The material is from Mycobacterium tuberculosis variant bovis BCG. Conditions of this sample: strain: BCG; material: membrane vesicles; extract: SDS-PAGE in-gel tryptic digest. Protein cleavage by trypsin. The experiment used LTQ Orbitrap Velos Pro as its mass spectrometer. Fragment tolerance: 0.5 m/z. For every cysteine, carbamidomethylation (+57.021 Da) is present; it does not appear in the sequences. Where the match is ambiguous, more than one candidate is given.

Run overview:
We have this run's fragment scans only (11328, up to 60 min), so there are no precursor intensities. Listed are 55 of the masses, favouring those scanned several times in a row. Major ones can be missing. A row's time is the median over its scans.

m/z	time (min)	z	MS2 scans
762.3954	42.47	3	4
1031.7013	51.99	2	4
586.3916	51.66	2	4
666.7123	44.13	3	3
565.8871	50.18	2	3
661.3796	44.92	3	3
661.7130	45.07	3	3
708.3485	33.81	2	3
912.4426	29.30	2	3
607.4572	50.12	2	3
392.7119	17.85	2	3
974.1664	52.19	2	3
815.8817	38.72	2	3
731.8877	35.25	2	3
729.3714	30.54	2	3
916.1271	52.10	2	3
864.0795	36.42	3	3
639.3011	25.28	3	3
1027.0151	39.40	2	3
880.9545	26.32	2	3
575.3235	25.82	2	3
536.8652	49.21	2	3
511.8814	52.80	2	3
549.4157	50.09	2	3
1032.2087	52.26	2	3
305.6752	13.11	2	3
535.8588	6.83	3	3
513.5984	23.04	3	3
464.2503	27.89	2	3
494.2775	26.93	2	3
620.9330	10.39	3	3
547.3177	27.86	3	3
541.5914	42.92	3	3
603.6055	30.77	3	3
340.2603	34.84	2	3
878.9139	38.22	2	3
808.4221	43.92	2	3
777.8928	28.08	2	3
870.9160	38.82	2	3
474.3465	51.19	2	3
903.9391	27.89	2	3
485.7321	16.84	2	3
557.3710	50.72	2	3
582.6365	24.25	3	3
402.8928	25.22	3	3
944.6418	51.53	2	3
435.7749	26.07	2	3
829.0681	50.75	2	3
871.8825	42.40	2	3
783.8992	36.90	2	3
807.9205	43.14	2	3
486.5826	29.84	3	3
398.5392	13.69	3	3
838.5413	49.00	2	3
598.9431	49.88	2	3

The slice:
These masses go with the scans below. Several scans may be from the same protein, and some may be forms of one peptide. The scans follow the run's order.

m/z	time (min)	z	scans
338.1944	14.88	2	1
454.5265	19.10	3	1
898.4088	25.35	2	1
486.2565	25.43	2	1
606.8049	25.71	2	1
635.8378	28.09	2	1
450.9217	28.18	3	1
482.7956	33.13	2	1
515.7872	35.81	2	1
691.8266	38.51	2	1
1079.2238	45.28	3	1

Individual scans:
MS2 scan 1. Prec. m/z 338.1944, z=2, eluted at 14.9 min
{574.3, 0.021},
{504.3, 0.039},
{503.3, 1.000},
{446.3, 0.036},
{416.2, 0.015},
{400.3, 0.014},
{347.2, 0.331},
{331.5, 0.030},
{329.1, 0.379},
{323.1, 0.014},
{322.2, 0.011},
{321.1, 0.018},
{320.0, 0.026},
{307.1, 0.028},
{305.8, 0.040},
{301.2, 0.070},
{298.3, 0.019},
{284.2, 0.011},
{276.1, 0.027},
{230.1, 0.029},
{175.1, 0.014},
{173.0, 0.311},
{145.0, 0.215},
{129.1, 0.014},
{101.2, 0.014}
Suggested sequence: TAGVATR
Conf.: confident, 99%
Source protein: HTH-type transcriptional regulator Rv1816 (Rv1816, P9WMC9)
Fragment ions:
145.0 → a2
173.0 → b2
175.1 → y1
230.1 → b3
276.1 → y2
301.2 → a4
347.2 → y3
446.3 → y4
503.3 → y5
504.3 → y5 13C
574.3 → y6

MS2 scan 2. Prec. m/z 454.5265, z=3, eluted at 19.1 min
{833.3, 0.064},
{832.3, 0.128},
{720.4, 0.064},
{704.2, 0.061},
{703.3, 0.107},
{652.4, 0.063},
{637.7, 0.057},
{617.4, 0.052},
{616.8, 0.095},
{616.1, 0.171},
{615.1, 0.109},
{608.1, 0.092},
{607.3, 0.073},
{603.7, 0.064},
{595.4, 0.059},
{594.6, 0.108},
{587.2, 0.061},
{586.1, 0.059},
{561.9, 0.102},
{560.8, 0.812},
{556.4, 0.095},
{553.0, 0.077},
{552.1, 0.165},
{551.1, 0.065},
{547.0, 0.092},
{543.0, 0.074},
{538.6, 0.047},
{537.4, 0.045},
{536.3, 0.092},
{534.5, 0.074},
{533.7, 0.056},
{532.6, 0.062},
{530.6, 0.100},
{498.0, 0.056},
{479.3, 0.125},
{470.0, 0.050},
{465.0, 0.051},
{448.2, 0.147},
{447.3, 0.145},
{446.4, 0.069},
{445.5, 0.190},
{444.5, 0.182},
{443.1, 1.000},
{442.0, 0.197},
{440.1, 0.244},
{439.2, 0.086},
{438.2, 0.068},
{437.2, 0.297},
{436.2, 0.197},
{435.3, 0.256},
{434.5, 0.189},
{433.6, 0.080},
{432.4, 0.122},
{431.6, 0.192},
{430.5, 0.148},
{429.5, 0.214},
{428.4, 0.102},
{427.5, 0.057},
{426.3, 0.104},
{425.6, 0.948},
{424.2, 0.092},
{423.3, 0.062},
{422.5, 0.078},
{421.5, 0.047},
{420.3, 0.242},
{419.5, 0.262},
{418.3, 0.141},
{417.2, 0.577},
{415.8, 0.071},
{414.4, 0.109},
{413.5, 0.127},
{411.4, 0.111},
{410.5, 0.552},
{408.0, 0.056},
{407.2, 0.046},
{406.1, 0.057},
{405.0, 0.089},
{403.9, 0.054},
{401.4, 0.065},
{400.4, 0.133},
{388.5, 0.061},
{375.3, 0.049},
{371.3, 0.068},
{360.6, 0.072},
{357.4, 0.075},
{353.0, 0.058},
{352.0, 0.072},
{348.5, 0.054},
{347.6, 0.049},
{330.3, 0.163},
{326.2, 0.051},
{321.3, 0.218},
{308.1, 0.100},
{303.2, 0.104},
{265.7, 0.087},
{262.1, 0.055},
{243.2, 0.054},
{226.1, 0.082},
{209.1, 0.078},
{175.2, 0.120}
Suggested sequence: unknown

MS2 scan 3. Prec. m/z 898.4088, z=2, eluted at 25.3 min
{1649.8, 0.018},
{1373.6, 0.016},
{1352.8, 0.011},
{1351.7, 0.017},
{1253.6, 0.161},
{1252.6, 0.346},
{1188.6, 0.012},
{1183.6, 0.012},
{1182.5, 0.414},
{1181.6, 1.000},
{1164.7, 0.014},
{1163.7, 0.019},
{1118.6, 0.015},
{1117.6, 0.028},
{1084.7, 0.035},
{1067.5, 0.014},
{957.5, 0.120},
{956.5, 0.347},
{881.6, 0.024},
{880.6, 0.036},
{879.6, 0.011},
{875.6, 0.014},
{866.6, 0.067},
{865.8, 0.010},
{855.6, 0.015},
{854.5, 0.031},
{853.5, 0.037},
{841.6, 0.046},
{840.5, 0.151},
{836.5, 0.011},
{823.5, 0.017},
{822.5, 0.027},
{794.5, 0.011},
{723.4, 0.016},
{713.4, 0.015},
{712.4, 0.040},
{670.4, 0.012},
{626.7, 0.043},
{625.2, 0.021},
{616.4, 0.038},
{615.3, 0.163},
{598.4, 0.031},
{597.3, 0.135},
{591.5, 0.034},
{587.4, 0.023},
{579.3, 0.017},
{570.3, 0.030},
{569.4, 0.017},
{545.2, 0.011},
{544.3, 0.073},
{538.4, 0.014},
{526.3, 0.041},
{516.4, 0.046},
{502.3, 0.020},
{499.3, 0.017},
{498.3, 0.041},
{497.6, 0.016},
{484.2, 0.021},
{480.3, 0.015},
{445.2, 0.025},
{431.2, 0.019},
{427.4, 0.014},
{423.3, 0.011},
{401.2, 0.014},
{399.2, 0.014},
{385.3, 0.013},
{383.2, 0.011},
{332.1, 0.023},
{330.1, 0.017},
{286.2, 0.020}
Suggested sequence: LTDDVAPQPM(+15.99)SSDFEK
Conf.: confident, 99%
Source protein: HTH-type transcriptional regulator Rv1816 (Rv1816, P9WMC9)
Fragment ions:
445.2 → b4
516.4 → a5
526.3 → b5-H2O
544.3 → b5
545.2 → b5 13C
587.4 → a6
591.5 → y10^2+
597.3 → b6-H2O
598.4 → b6-H2O 13C
615.3 → b6
616.4 → b6 13C
625.2 → y5
626.7 → y11^2+
822.5 → b8-H2O
840.5 → b8
841.6 → b8 13C
956.5 → y8
957.5 → y8 13C
1181.6 → y10
1182.5 → y10 13C
1252.6 → y11
1253.6 → y11 13C
1373.6 → b13
1649.8 → b15

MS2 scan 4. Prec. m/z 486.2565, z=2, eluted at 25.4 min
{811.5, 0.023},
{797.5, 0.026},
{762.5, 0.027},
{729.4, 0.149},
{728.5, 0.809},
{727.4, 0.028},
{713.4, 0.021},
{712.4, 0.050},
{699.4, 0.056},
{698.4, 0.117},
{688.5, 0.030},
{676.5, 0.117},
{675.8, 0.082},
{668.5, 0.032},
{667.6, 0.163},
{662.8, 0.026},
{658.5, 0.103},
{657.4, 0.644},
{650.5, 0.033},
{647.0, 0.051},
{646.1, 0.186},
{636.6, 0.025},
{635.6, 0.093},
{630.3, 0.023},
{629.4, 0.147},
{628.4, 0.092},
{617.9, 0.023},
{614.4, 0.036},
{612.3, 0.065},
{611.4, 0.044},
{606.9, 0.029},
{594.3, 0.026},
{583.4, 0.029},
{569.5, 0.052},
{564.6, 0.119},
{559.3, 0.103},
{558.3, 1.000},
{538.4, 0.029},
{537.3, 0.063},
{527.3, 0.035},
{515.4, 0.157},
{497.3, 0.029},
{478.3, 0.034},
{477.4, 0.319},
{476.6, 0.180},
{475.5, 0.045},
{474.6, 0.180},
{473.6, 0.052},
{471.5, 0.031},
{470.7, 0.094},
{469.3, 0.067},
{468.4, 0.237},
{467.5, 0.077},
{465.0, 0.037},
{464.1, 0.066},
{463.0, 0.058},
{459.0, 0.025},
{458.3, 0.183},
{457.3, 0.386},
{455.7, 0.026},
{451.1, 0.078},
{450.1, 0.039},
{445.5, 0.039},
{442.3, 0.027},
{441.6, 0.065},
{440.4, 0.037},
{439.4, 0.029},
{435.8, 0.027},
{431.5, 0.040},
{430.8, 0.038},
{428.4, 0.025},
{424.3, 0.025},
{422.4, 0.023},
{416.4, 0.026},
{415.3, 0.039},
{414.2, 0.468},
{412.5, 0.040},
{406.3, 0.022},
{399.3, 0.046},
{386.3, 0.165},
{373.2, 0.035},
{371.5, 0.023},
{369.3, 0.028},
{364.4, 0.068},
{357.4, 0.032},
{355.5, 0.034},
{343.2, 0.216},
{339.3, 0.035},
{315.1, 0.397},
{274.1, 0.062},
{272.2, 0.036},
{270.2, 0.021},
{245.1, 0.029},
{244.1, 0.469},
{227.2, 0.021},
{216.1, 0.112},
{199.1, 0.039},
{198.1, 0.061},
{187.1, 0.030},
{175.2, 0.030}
Suggested sequence: GWAVTNPAR
Conf.: confident, 99%
Source protein: HTH-type transcriptional regulator Rv1816 (Rv1816, P9WMC9)
Fragment ions:
175.2 → y1
216.1 → a2
244.1 → b2
315.1 → b3
343.2 → y3
386.3 → a4
414.2 → b4
415.3 → b4 13C
457.3 → y4
477.4 → prec-H2O^2+
497.3 → b5-H2O
515.4 → b5
558.3 → y5
559.3 → y5 13C
611.4 → b6-H2O
612.3 → b6-NH3
629.4 → b6
630.3 → b6 13C
657.4 → y6
658.5 → y6 13C
698.4 → a7
728.5 → y7
729.4 → y7 13C
797.5 → b8

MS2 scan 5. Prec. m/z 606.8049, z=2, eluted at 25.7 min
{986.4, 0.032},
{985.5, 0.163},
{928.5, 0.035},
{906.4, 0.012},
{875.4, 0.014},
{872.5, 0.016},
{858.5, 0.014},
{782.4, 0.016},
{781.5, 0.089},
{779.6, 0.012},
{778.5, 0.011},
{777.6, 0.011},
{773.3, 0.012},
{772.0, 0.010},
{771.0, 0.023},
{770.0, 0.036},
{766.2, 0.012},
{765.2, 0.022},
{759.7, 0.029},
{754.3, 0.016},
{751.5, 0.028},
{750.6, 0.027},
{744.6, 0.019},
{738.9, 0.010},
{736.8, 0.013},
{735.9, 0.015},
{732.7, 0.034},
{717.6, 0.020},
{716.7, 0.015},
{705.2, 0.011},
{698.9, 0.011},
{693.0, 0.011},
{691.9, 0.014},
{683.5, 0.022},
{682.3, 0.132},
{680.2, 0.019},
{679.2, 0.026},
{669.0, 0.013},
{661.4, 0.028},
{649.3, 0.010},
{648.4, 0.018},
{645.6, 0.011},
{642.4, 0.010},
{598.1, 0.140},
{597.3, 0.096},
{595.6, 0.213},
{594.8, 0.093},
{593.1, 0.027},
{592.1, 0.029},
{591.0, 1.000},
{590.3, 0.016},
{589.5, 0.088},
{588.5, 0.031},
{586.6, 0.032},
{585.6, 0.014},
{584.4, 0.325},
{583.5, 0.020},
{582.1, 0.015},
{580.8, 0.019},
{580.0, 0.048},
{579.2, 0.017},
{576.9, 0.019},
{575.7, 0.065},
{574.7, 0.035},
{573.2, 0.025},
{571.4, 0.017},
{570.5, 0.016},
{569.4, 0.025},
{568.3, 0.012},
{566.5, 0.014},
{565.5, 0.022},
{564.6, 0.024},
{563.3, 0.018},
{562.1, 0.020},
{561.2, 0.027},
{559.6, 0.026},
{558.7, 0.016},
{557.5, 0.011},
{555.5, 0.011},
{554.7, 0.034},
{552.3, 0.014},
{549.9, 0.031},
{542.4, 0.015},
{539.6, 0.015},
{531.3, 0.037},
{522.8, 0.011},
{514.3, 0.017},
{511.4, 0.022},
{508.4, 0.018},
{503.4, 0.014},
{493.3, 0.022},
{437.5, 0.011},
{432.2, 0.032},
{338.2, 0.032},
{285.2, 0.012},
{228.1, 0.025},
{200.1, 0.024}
Suggested sequence: NLGM(+15.99)VSSAVYR
Conf.: confident, 99%
Source protein: HTH-type transcriptional regulator Rv1816 (Rv1816, P9WMC9)
Fragment ions:
200.1 → a2
228.1 → b2
338.2 → y2
432.2 → b4
493.3 → y9^2+
531.3 → b5
549.9 → y10^2+
598.1 → prec-H2O^2+
682.3 → y6
683.5 → y6 13C
781.5 → y7
782.4 → y7 13C
928.5 → y8
985.5 → y9
986.4 → y9 13C

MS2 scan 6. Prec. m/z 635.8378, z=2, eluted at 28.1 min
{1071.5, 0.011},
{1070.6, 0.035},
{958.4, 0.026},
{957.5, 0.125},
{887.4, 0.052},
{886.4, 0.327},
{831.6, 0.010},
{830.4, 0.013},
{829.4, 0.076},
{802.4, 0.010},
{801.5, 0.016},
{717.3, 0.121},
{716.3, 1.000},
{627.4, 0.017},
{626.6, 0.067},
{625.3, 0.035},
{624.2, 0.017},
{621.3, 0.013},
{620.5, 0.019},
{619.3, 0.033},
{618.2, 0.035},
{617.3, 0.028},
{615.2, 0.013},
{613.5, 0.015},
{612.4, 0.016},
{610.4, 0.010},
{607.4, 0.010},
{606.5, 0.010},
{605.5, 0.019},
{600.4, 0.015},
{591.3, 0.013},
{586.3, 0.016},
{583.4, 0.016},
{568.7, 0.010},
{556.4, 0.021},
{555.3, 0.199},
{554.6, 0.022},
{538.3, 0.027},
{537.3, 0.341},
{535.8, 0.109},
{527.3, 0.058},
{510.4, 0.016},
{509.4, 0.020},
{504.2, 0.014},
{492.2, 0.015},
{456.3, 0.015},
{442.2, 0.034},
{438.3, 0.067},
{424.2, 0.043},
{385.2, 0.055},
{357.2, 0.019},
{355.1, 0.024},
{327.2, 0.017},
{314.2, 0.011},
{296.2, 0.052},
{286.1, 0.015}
Suggested sequence: VTIAGIPDEAER
Conf.: confident, 99%
Source protein: Uncharacterized protein RvD1-Rv2024c (RvD1-Rv2024c, Q9XB15)
Fragment ions:
296.2 → b3-H2O
385.2 → b4
424.2 → b5-H2O
442.2 → b5
535.8 → y10^2+
537.3 → b6-H2O
538.3 → b6-H2O 13C
555.3 → b6
556.4 → b6 13C
619.3 → y5
716.3 → y6
717.3 → y6 13C
829.4 → y7
830.4 → y7 13C
886.4 → y8
887.4 → y8 13C
957.5 → y9
958.4 → y9 13C
1070.6 → y10
1071.5 → y10 13C

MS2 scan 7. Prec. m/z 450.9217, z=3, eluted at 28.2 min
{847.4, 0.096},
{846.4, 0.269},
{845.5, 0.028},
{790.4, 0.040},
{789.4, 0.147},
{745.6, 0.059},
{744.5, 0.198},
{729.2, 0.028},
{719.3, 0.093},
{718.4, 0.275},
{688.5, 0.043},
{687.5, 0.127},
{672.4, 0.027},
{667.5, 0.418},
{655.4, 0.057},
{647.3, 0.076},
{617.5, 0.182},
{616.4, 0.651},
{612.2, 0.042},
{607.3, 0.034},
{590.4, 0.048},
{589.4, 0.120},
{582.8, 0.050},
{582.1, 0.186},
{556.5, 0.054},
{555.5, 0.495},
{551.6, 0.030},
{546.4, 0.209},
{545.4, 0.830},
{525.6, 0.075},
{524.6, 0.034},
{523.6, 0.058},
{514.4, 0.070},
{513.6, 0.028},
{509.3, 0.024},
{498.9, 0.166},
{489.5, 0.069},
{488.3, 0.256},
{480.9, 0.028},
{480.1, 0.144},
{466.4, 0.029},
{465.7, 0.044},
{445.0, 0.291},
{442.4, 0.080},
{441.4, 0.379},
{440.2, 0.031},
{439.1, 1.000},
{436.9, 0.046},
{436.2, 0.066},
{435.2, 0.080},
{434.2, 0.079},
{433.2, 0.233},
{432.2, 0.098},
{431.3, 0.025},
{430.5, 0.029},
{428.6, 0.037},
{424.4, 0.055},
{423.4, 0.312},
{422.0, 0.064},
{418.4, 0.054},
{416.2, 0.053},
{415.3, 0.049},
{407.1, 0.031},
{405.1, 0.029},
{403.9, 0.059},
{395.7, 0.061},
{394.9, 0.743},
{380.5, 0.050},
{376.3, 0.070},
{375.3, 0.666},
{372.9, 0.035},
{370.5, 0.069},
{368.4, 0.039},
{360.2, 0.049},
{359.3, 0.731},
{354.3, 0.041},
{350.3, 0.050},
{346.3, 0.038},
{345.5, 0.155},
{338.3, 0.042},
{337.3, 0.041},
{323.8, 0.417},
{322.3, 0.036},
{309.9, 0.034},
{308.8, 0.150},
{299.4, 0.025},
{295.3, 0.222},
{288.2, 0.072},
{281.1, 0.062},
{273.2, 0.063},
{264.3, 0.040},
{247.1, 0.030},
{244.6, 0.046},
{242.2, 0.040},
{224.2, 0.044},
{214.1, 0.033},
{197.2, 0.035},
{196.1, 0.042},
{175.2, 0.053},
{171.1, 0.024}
Suggested sequence: QLLDHGAAGLSLR
Conf.: confident, 99%
Source protein: HTH-type transcriptional regulator Rv1816 (Rv1816, P9WMC9)
Fragment ions:
175.2 → y1
242.2 → b2
288.2 → y2
308.8 → y6^2+
323.8 → b6-H2O^2+
337.3 → b3-H2O
359.3 → b7-H2O^2+
375.3 → y3
376.3 → y3 13C
394.9 → b8-H2O^2+
423.4 → b9-H2O^2+
432.2 → b9^2+
441.4 → y9^2+
445.0 → prec-H2O^3+
488.3 → y4
489.5 → y4 13C
498.9 → y10^2+
545.4 → y5
546.4 → y5 13C
555.5 → y11^2+
607.3 → b5
616.4 → y6
617.5 → y6 13C
687.5 → y7
688.5 → y7 13C
718.4 → b7-NH3
719.3 → b7-NH3 13C
744.5 → y8
745.6 → y8 13C
846.4 → b9-NH3
847.4 → b9-NH3 13C

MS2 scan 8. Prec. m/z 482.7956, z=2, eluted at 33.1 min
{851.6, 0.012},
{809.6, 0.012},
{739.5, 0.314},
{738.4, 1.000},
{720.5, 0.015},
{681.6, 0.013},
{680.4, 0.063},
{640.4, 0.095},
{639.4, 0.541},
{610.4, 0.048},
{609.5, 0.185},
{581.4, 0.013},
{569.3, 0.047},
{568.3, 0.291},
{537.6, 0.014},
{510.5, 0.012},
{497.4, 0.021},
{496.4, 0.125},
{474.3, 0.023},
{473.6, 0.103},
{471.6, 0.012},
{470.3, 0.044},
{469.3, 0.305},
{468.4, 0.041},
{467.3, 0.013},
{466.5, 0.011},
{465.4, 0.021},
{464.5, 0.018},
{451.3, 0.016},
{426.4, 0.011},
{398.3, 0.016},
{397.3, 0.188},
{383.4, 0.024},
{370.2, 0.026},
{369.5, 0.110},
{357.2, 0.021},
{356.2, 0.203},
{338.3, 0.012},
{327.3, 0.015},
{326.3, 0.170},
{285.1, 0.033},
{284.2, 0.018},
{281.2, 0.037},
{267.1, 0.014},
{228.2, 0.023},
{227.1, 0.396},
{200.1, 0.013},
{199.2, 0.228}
Suggested sequence: LLVAVLAEH
Conf.: confident, 99%
Source protein: HTH-type transcriptional regulator Rv1816 (Rv1816, P9WMC9)
Fragment ions:
199.2 → a2
227.1 → b2
285.1 → y2
326.3 → b3
356.2 → y3
357.2 → y3 13C
397.3 → b4
398.3 → b4 13C
468.4 → a5
469.3 → y4
470.3 → y4 13C
496.4 → b5
497.4 → b5 13C
568.3 → y5
569.3 → y5 13C
609.5 → b6
610.4 → b6 13C
639.4 → y6
640.4 → y6 13C
680.4 → b7
681.6 → b7 13C
738.4 → y7
739.5 → y7 13C
809.6 → b8

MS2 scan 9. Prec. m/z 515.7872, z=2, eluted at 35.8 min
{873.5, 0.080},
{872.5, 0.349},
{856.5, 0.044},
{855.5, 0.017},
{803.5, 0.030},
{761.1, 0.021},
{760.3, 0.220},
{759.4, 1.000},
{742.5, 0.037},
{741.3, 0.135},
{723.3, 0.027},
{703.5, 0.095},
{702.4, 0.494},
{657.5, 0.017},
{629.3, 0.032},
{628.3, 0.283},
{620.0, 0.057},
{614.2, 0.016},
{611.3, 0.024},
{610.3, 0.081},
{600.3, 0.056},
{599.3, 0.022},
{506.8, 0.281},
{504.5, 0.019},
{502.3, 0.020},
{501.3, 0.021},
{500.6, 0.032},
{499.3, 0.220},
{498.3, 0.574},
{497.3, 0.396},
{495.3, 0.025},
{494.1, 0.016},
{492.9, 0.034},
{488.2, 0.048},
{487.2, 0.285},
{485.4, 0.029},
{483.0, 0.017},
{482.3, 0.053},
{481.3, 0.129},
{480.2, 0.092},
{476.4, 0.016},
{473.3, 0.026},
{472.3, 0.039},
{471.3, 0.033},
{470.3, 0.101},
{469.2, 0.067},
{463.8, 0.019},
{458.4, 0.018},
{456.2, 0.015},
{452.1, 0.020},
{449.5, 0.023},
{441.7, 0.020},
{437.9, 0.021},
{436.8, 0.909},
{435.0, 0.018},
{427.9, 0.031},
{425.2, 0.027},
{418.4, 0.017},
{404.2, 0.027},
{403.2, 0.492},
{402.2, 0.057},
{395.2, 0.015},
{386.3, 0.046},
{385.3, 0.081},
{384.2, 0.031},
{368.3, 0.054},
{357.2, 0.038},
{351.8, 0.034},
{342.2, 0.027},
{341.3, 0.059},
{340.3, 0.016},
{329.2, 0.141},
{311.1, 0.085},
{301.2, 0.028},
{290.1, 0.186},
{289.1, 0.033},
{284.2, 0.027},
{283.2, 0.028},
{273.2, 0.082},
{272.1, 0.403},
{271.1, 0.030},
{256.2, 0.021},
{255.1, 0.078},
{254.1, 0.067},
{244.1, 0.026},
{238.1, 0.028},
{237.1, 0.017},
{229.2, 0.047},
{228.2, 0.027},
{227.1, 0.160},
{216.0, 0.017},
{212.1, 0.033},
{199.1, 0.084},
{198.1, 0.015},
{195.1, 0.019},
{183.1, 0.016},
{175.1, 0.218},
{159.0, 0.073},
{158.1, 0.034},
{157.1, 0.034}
Suggested sequence: SALGWIIDR
Conf.: confident, 99%
Source protein: Uncharacterized protein RvD1-Rv2024c (RvD1-Rv2024c, Q9XB15)
Fragment ions:
157.1 → y1-H2O
175.1 → y1
244.1 → a3
254.1 → b3-H2O
272.1 → b3
290.1 → y2
301.2 → a4
311.1 → b4-H2O
329.2 → b4
385.3 → y3-H2O
403.2 → y3
404.2 → y3 13C
436.8 → y7^2+
487.2 → a5
497.3 → b5-H2O
506.8 → prec-H2O^2+
600.3 → a6
610.3 → b6-H2O
611.3 → b6-H2O 13C
628.3 → b6
629.3 → b6 13C
702.4 → y5
703.5 → y5 13C
723.3 → b7-H2O
741.3 → b7 or y6-H2O
759.4 → y6
760.3 → y6 13C
856.5 → b8
872.5 → y7
873.5 → y7 13C

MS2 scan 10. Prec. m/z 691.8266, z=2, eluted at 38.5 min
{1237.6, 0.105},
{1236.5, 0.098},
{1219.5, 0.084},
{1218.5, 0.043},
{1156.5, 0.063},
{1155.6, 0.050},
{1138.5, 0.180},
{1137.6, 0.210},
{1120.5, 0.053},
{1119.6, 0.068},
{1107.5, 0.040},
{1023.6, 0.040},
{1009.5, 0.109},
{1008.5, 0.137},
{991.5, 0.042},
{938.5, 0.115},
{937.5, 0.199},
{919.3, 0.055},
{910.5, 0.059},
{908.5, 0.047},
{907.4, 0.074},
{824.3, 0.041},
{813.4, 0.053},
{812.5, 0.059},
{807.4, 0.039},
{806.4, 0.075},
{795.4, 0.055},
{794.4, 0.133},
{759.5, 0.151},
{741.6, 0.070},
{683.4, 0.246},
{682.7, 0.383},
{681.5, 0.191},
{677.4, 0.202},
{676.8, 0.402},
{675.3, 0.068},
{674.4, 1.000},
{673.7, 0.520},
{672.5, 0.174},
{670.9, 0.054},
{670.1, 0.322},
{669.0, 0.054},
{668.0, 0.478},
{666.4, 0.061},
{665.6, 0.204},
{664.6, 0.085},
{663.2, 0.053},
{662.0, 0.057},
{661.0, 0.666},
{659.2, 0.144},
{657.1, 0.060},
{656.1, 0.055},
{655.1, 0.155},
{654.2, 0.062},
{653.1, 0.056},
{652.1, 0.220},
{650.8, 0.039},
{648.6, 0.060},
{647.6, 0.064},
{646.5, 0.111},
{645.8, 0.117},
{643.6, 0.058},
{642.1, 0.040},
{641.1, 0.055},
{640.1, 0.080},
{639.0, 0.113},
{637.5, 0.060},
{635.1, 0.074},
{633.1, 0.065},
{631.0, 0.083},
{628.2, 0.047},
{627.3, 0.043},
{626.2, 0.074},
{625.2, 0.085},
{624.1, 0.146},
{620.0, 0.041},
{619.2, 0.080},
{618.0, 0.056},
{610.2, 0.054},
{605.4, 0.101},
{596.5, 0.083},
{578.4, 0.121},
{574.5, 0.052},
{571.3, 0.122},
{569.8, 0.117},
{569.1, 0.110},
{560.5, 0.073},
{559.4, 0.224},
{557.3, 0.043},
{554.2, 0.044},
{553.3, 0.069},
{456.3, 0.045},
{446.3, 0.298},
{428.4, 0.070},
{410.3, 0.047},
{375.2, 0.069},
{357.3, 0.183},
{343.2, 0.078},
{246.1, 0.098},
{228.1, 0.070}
Suggested sequence: NLDLDSIIAEVK plus an iron(III) ion in place of three protons (+52.911 Da), site not determined
Conf.: probable, 90%
Source protein: Keratin, type II cytoskeletal 2 epidermal (KRT2, P35908, Homo sapiens) (or a close relative), a common contaminant
Fragment ions:
246.1 → y2
343.2 → b3
357.3 → y3-H2O
375.2 → y3
446.3 → y4
456.3 → b4
559.4 → y5
560.5 → y5 13C
578.4 → y10^2+
672.5 → y6
682.7 → prec-H2O^2+
741.6 → y7-H2O
759.5 → y7
806.4 → b7-H2O
824.3 → b7
910.5 → y8-NH3
937.5 → b8
938.5 → b8 13C
991.5 → b9-NH3
1008.5 → b9
1009.5 → b9 13C
1023.6 → y9-NH3
1119.6 → b10-H2O
1137.6 → b10 or y10-H2O
1155.6 → y10
1218.5 → b11-H2O
1219.5 → b11-NH3
1236.5 → b11

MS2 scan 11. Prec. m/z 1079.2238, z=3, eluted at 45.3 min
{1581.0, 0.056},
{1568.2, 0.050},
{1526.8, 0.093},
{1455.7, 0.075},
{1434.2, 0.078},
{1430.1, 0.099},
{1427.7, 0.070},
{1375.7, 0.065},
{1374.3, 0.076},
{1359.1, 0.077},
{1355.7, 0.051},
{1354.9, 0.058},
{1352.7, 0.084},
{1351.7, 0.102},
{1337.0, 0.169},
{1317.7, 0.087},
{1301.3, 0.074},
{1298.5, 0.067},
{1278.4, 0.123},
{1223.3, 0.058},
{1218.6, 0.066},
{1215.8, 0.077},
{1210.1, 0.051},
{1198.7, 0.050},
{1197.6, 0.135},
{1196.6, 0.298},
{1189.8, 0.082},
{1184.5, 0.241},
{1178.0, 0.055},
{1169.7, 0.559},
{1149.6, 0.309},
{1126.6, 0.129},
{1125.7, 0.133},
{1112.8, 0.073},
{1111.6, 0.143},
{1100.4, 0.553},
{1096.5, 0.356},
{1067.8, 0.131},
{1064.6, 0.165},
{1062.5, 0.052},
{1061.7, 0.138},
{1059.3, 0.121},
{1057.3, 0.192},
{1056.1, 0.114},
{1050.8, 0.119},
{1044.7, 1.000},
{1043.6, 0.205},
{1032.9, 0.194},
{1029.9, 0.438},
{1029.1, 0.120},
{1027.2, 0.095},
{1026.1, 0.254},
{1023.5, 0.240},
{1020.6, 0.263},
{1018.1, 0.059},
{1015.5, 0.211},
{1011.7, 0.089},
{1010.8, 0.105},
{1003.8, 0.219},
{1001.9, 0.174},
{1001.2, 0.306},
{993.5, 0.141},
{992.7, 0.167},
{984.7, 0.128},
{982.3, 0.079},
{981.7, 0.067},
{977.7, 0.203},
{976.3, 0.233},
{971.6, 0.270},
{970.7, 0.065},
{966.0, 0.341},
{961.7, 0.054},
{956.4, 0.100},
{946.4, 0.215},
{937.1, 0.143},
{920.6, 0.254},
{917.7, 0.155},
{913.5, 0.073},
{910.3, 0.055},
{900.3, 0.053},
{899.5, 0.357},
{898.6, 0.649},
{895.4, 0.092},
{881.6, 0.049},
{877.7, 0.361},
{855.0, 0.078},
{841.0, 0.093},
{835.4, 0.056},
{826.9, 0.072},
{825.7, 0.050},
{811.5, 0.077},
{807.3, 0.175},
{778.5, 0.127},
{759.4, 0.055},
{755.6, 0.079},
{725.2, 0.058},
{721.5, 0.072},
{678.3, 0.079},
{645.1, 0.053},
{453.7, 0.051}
Suggested sequence: EVAAAQETLAQELTAAQ(+0.98)DVVANLPQALQDAR
Conf.: likely, 75%
Also possible: EVAAAQETLAQ(+0.98)ELTAAQDVVANLPQALQDAR [unlikely, 5%]
Source protein: Cell wall synthesis protein CwsA (cwsA, P9WJF3), if the peptide is right
Fragment ions under the best match:
895.4 → b9-H2O
898.6 → y8
899.5 → y8 13C
913.5 → b9
1020.6 → b20^2+
1056.1 → b21^2+
1125.7 → y10
1169.7 → b23^2+
1196.6 → y11
1197.6 → y11 13C
1317.7 → b26^2+
1354.9 → b13
1355.7 → b13 13C
1374.3 → b27^2+
1427.7 → a14
1455.7 → b14
1526.8 → b15

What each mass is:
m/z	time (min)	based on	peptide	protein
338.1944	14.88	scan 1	TAGVATR	Rv1816
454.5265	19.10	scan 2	unassigned	-
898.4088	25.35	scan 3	LTDDVAPQPM(+15.99)SSDFEK	Rv1816
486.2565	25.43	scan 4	GWAVTNPAR	Rv1816
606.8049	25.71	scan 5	NLGM(+15.99)VSSAVYR	Rv1816
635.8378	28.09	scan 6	VTIAGIPDEAER	Uncharacterized protein RvD1-Rv2024c (Q9XB15)
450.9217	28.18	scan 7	QLLDHGAAGLSLR	Rv1816
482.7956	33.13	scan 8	LLVAVLAEH	Rv1816
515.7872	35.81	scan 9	SALGWIIDR	Uncharacterized protein RvD1-Rv2024c (Q9XB15)
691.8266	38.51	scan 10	NLDLDSIIAEVK, carrying an iron(III) ion in place of three protons (+52.911 Da) at an undetermined site	KRT2 of Homo sapiens (or a close relative), a contaminant
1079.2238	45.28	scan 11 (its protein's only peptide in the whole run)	EVAAAQETLAQELTAAQ(+0.98)DVVANLPQALQDAR (uncertain)	cwsA, if the peptide is right (rests on one peptide)

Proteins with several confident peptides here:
- Scans 1, 3, 4, 5, 7 and 8: 6 peptides of HTH-type transcriptional regulator Rv1816 (Rv1816, P9WMC9). These scans cover residues 28-40, 45-55, 104-112, 131-137, 157-172 and 226-234 of its 234 residues.
- Scans 6 and 9: 2 peptides of Uncharacterized protein RvD1-Rv2024c (RvD1-Rv2024c, Q9XB15). These scans cover residues 1520-1531 and 1538-1546 of its 1606 residues.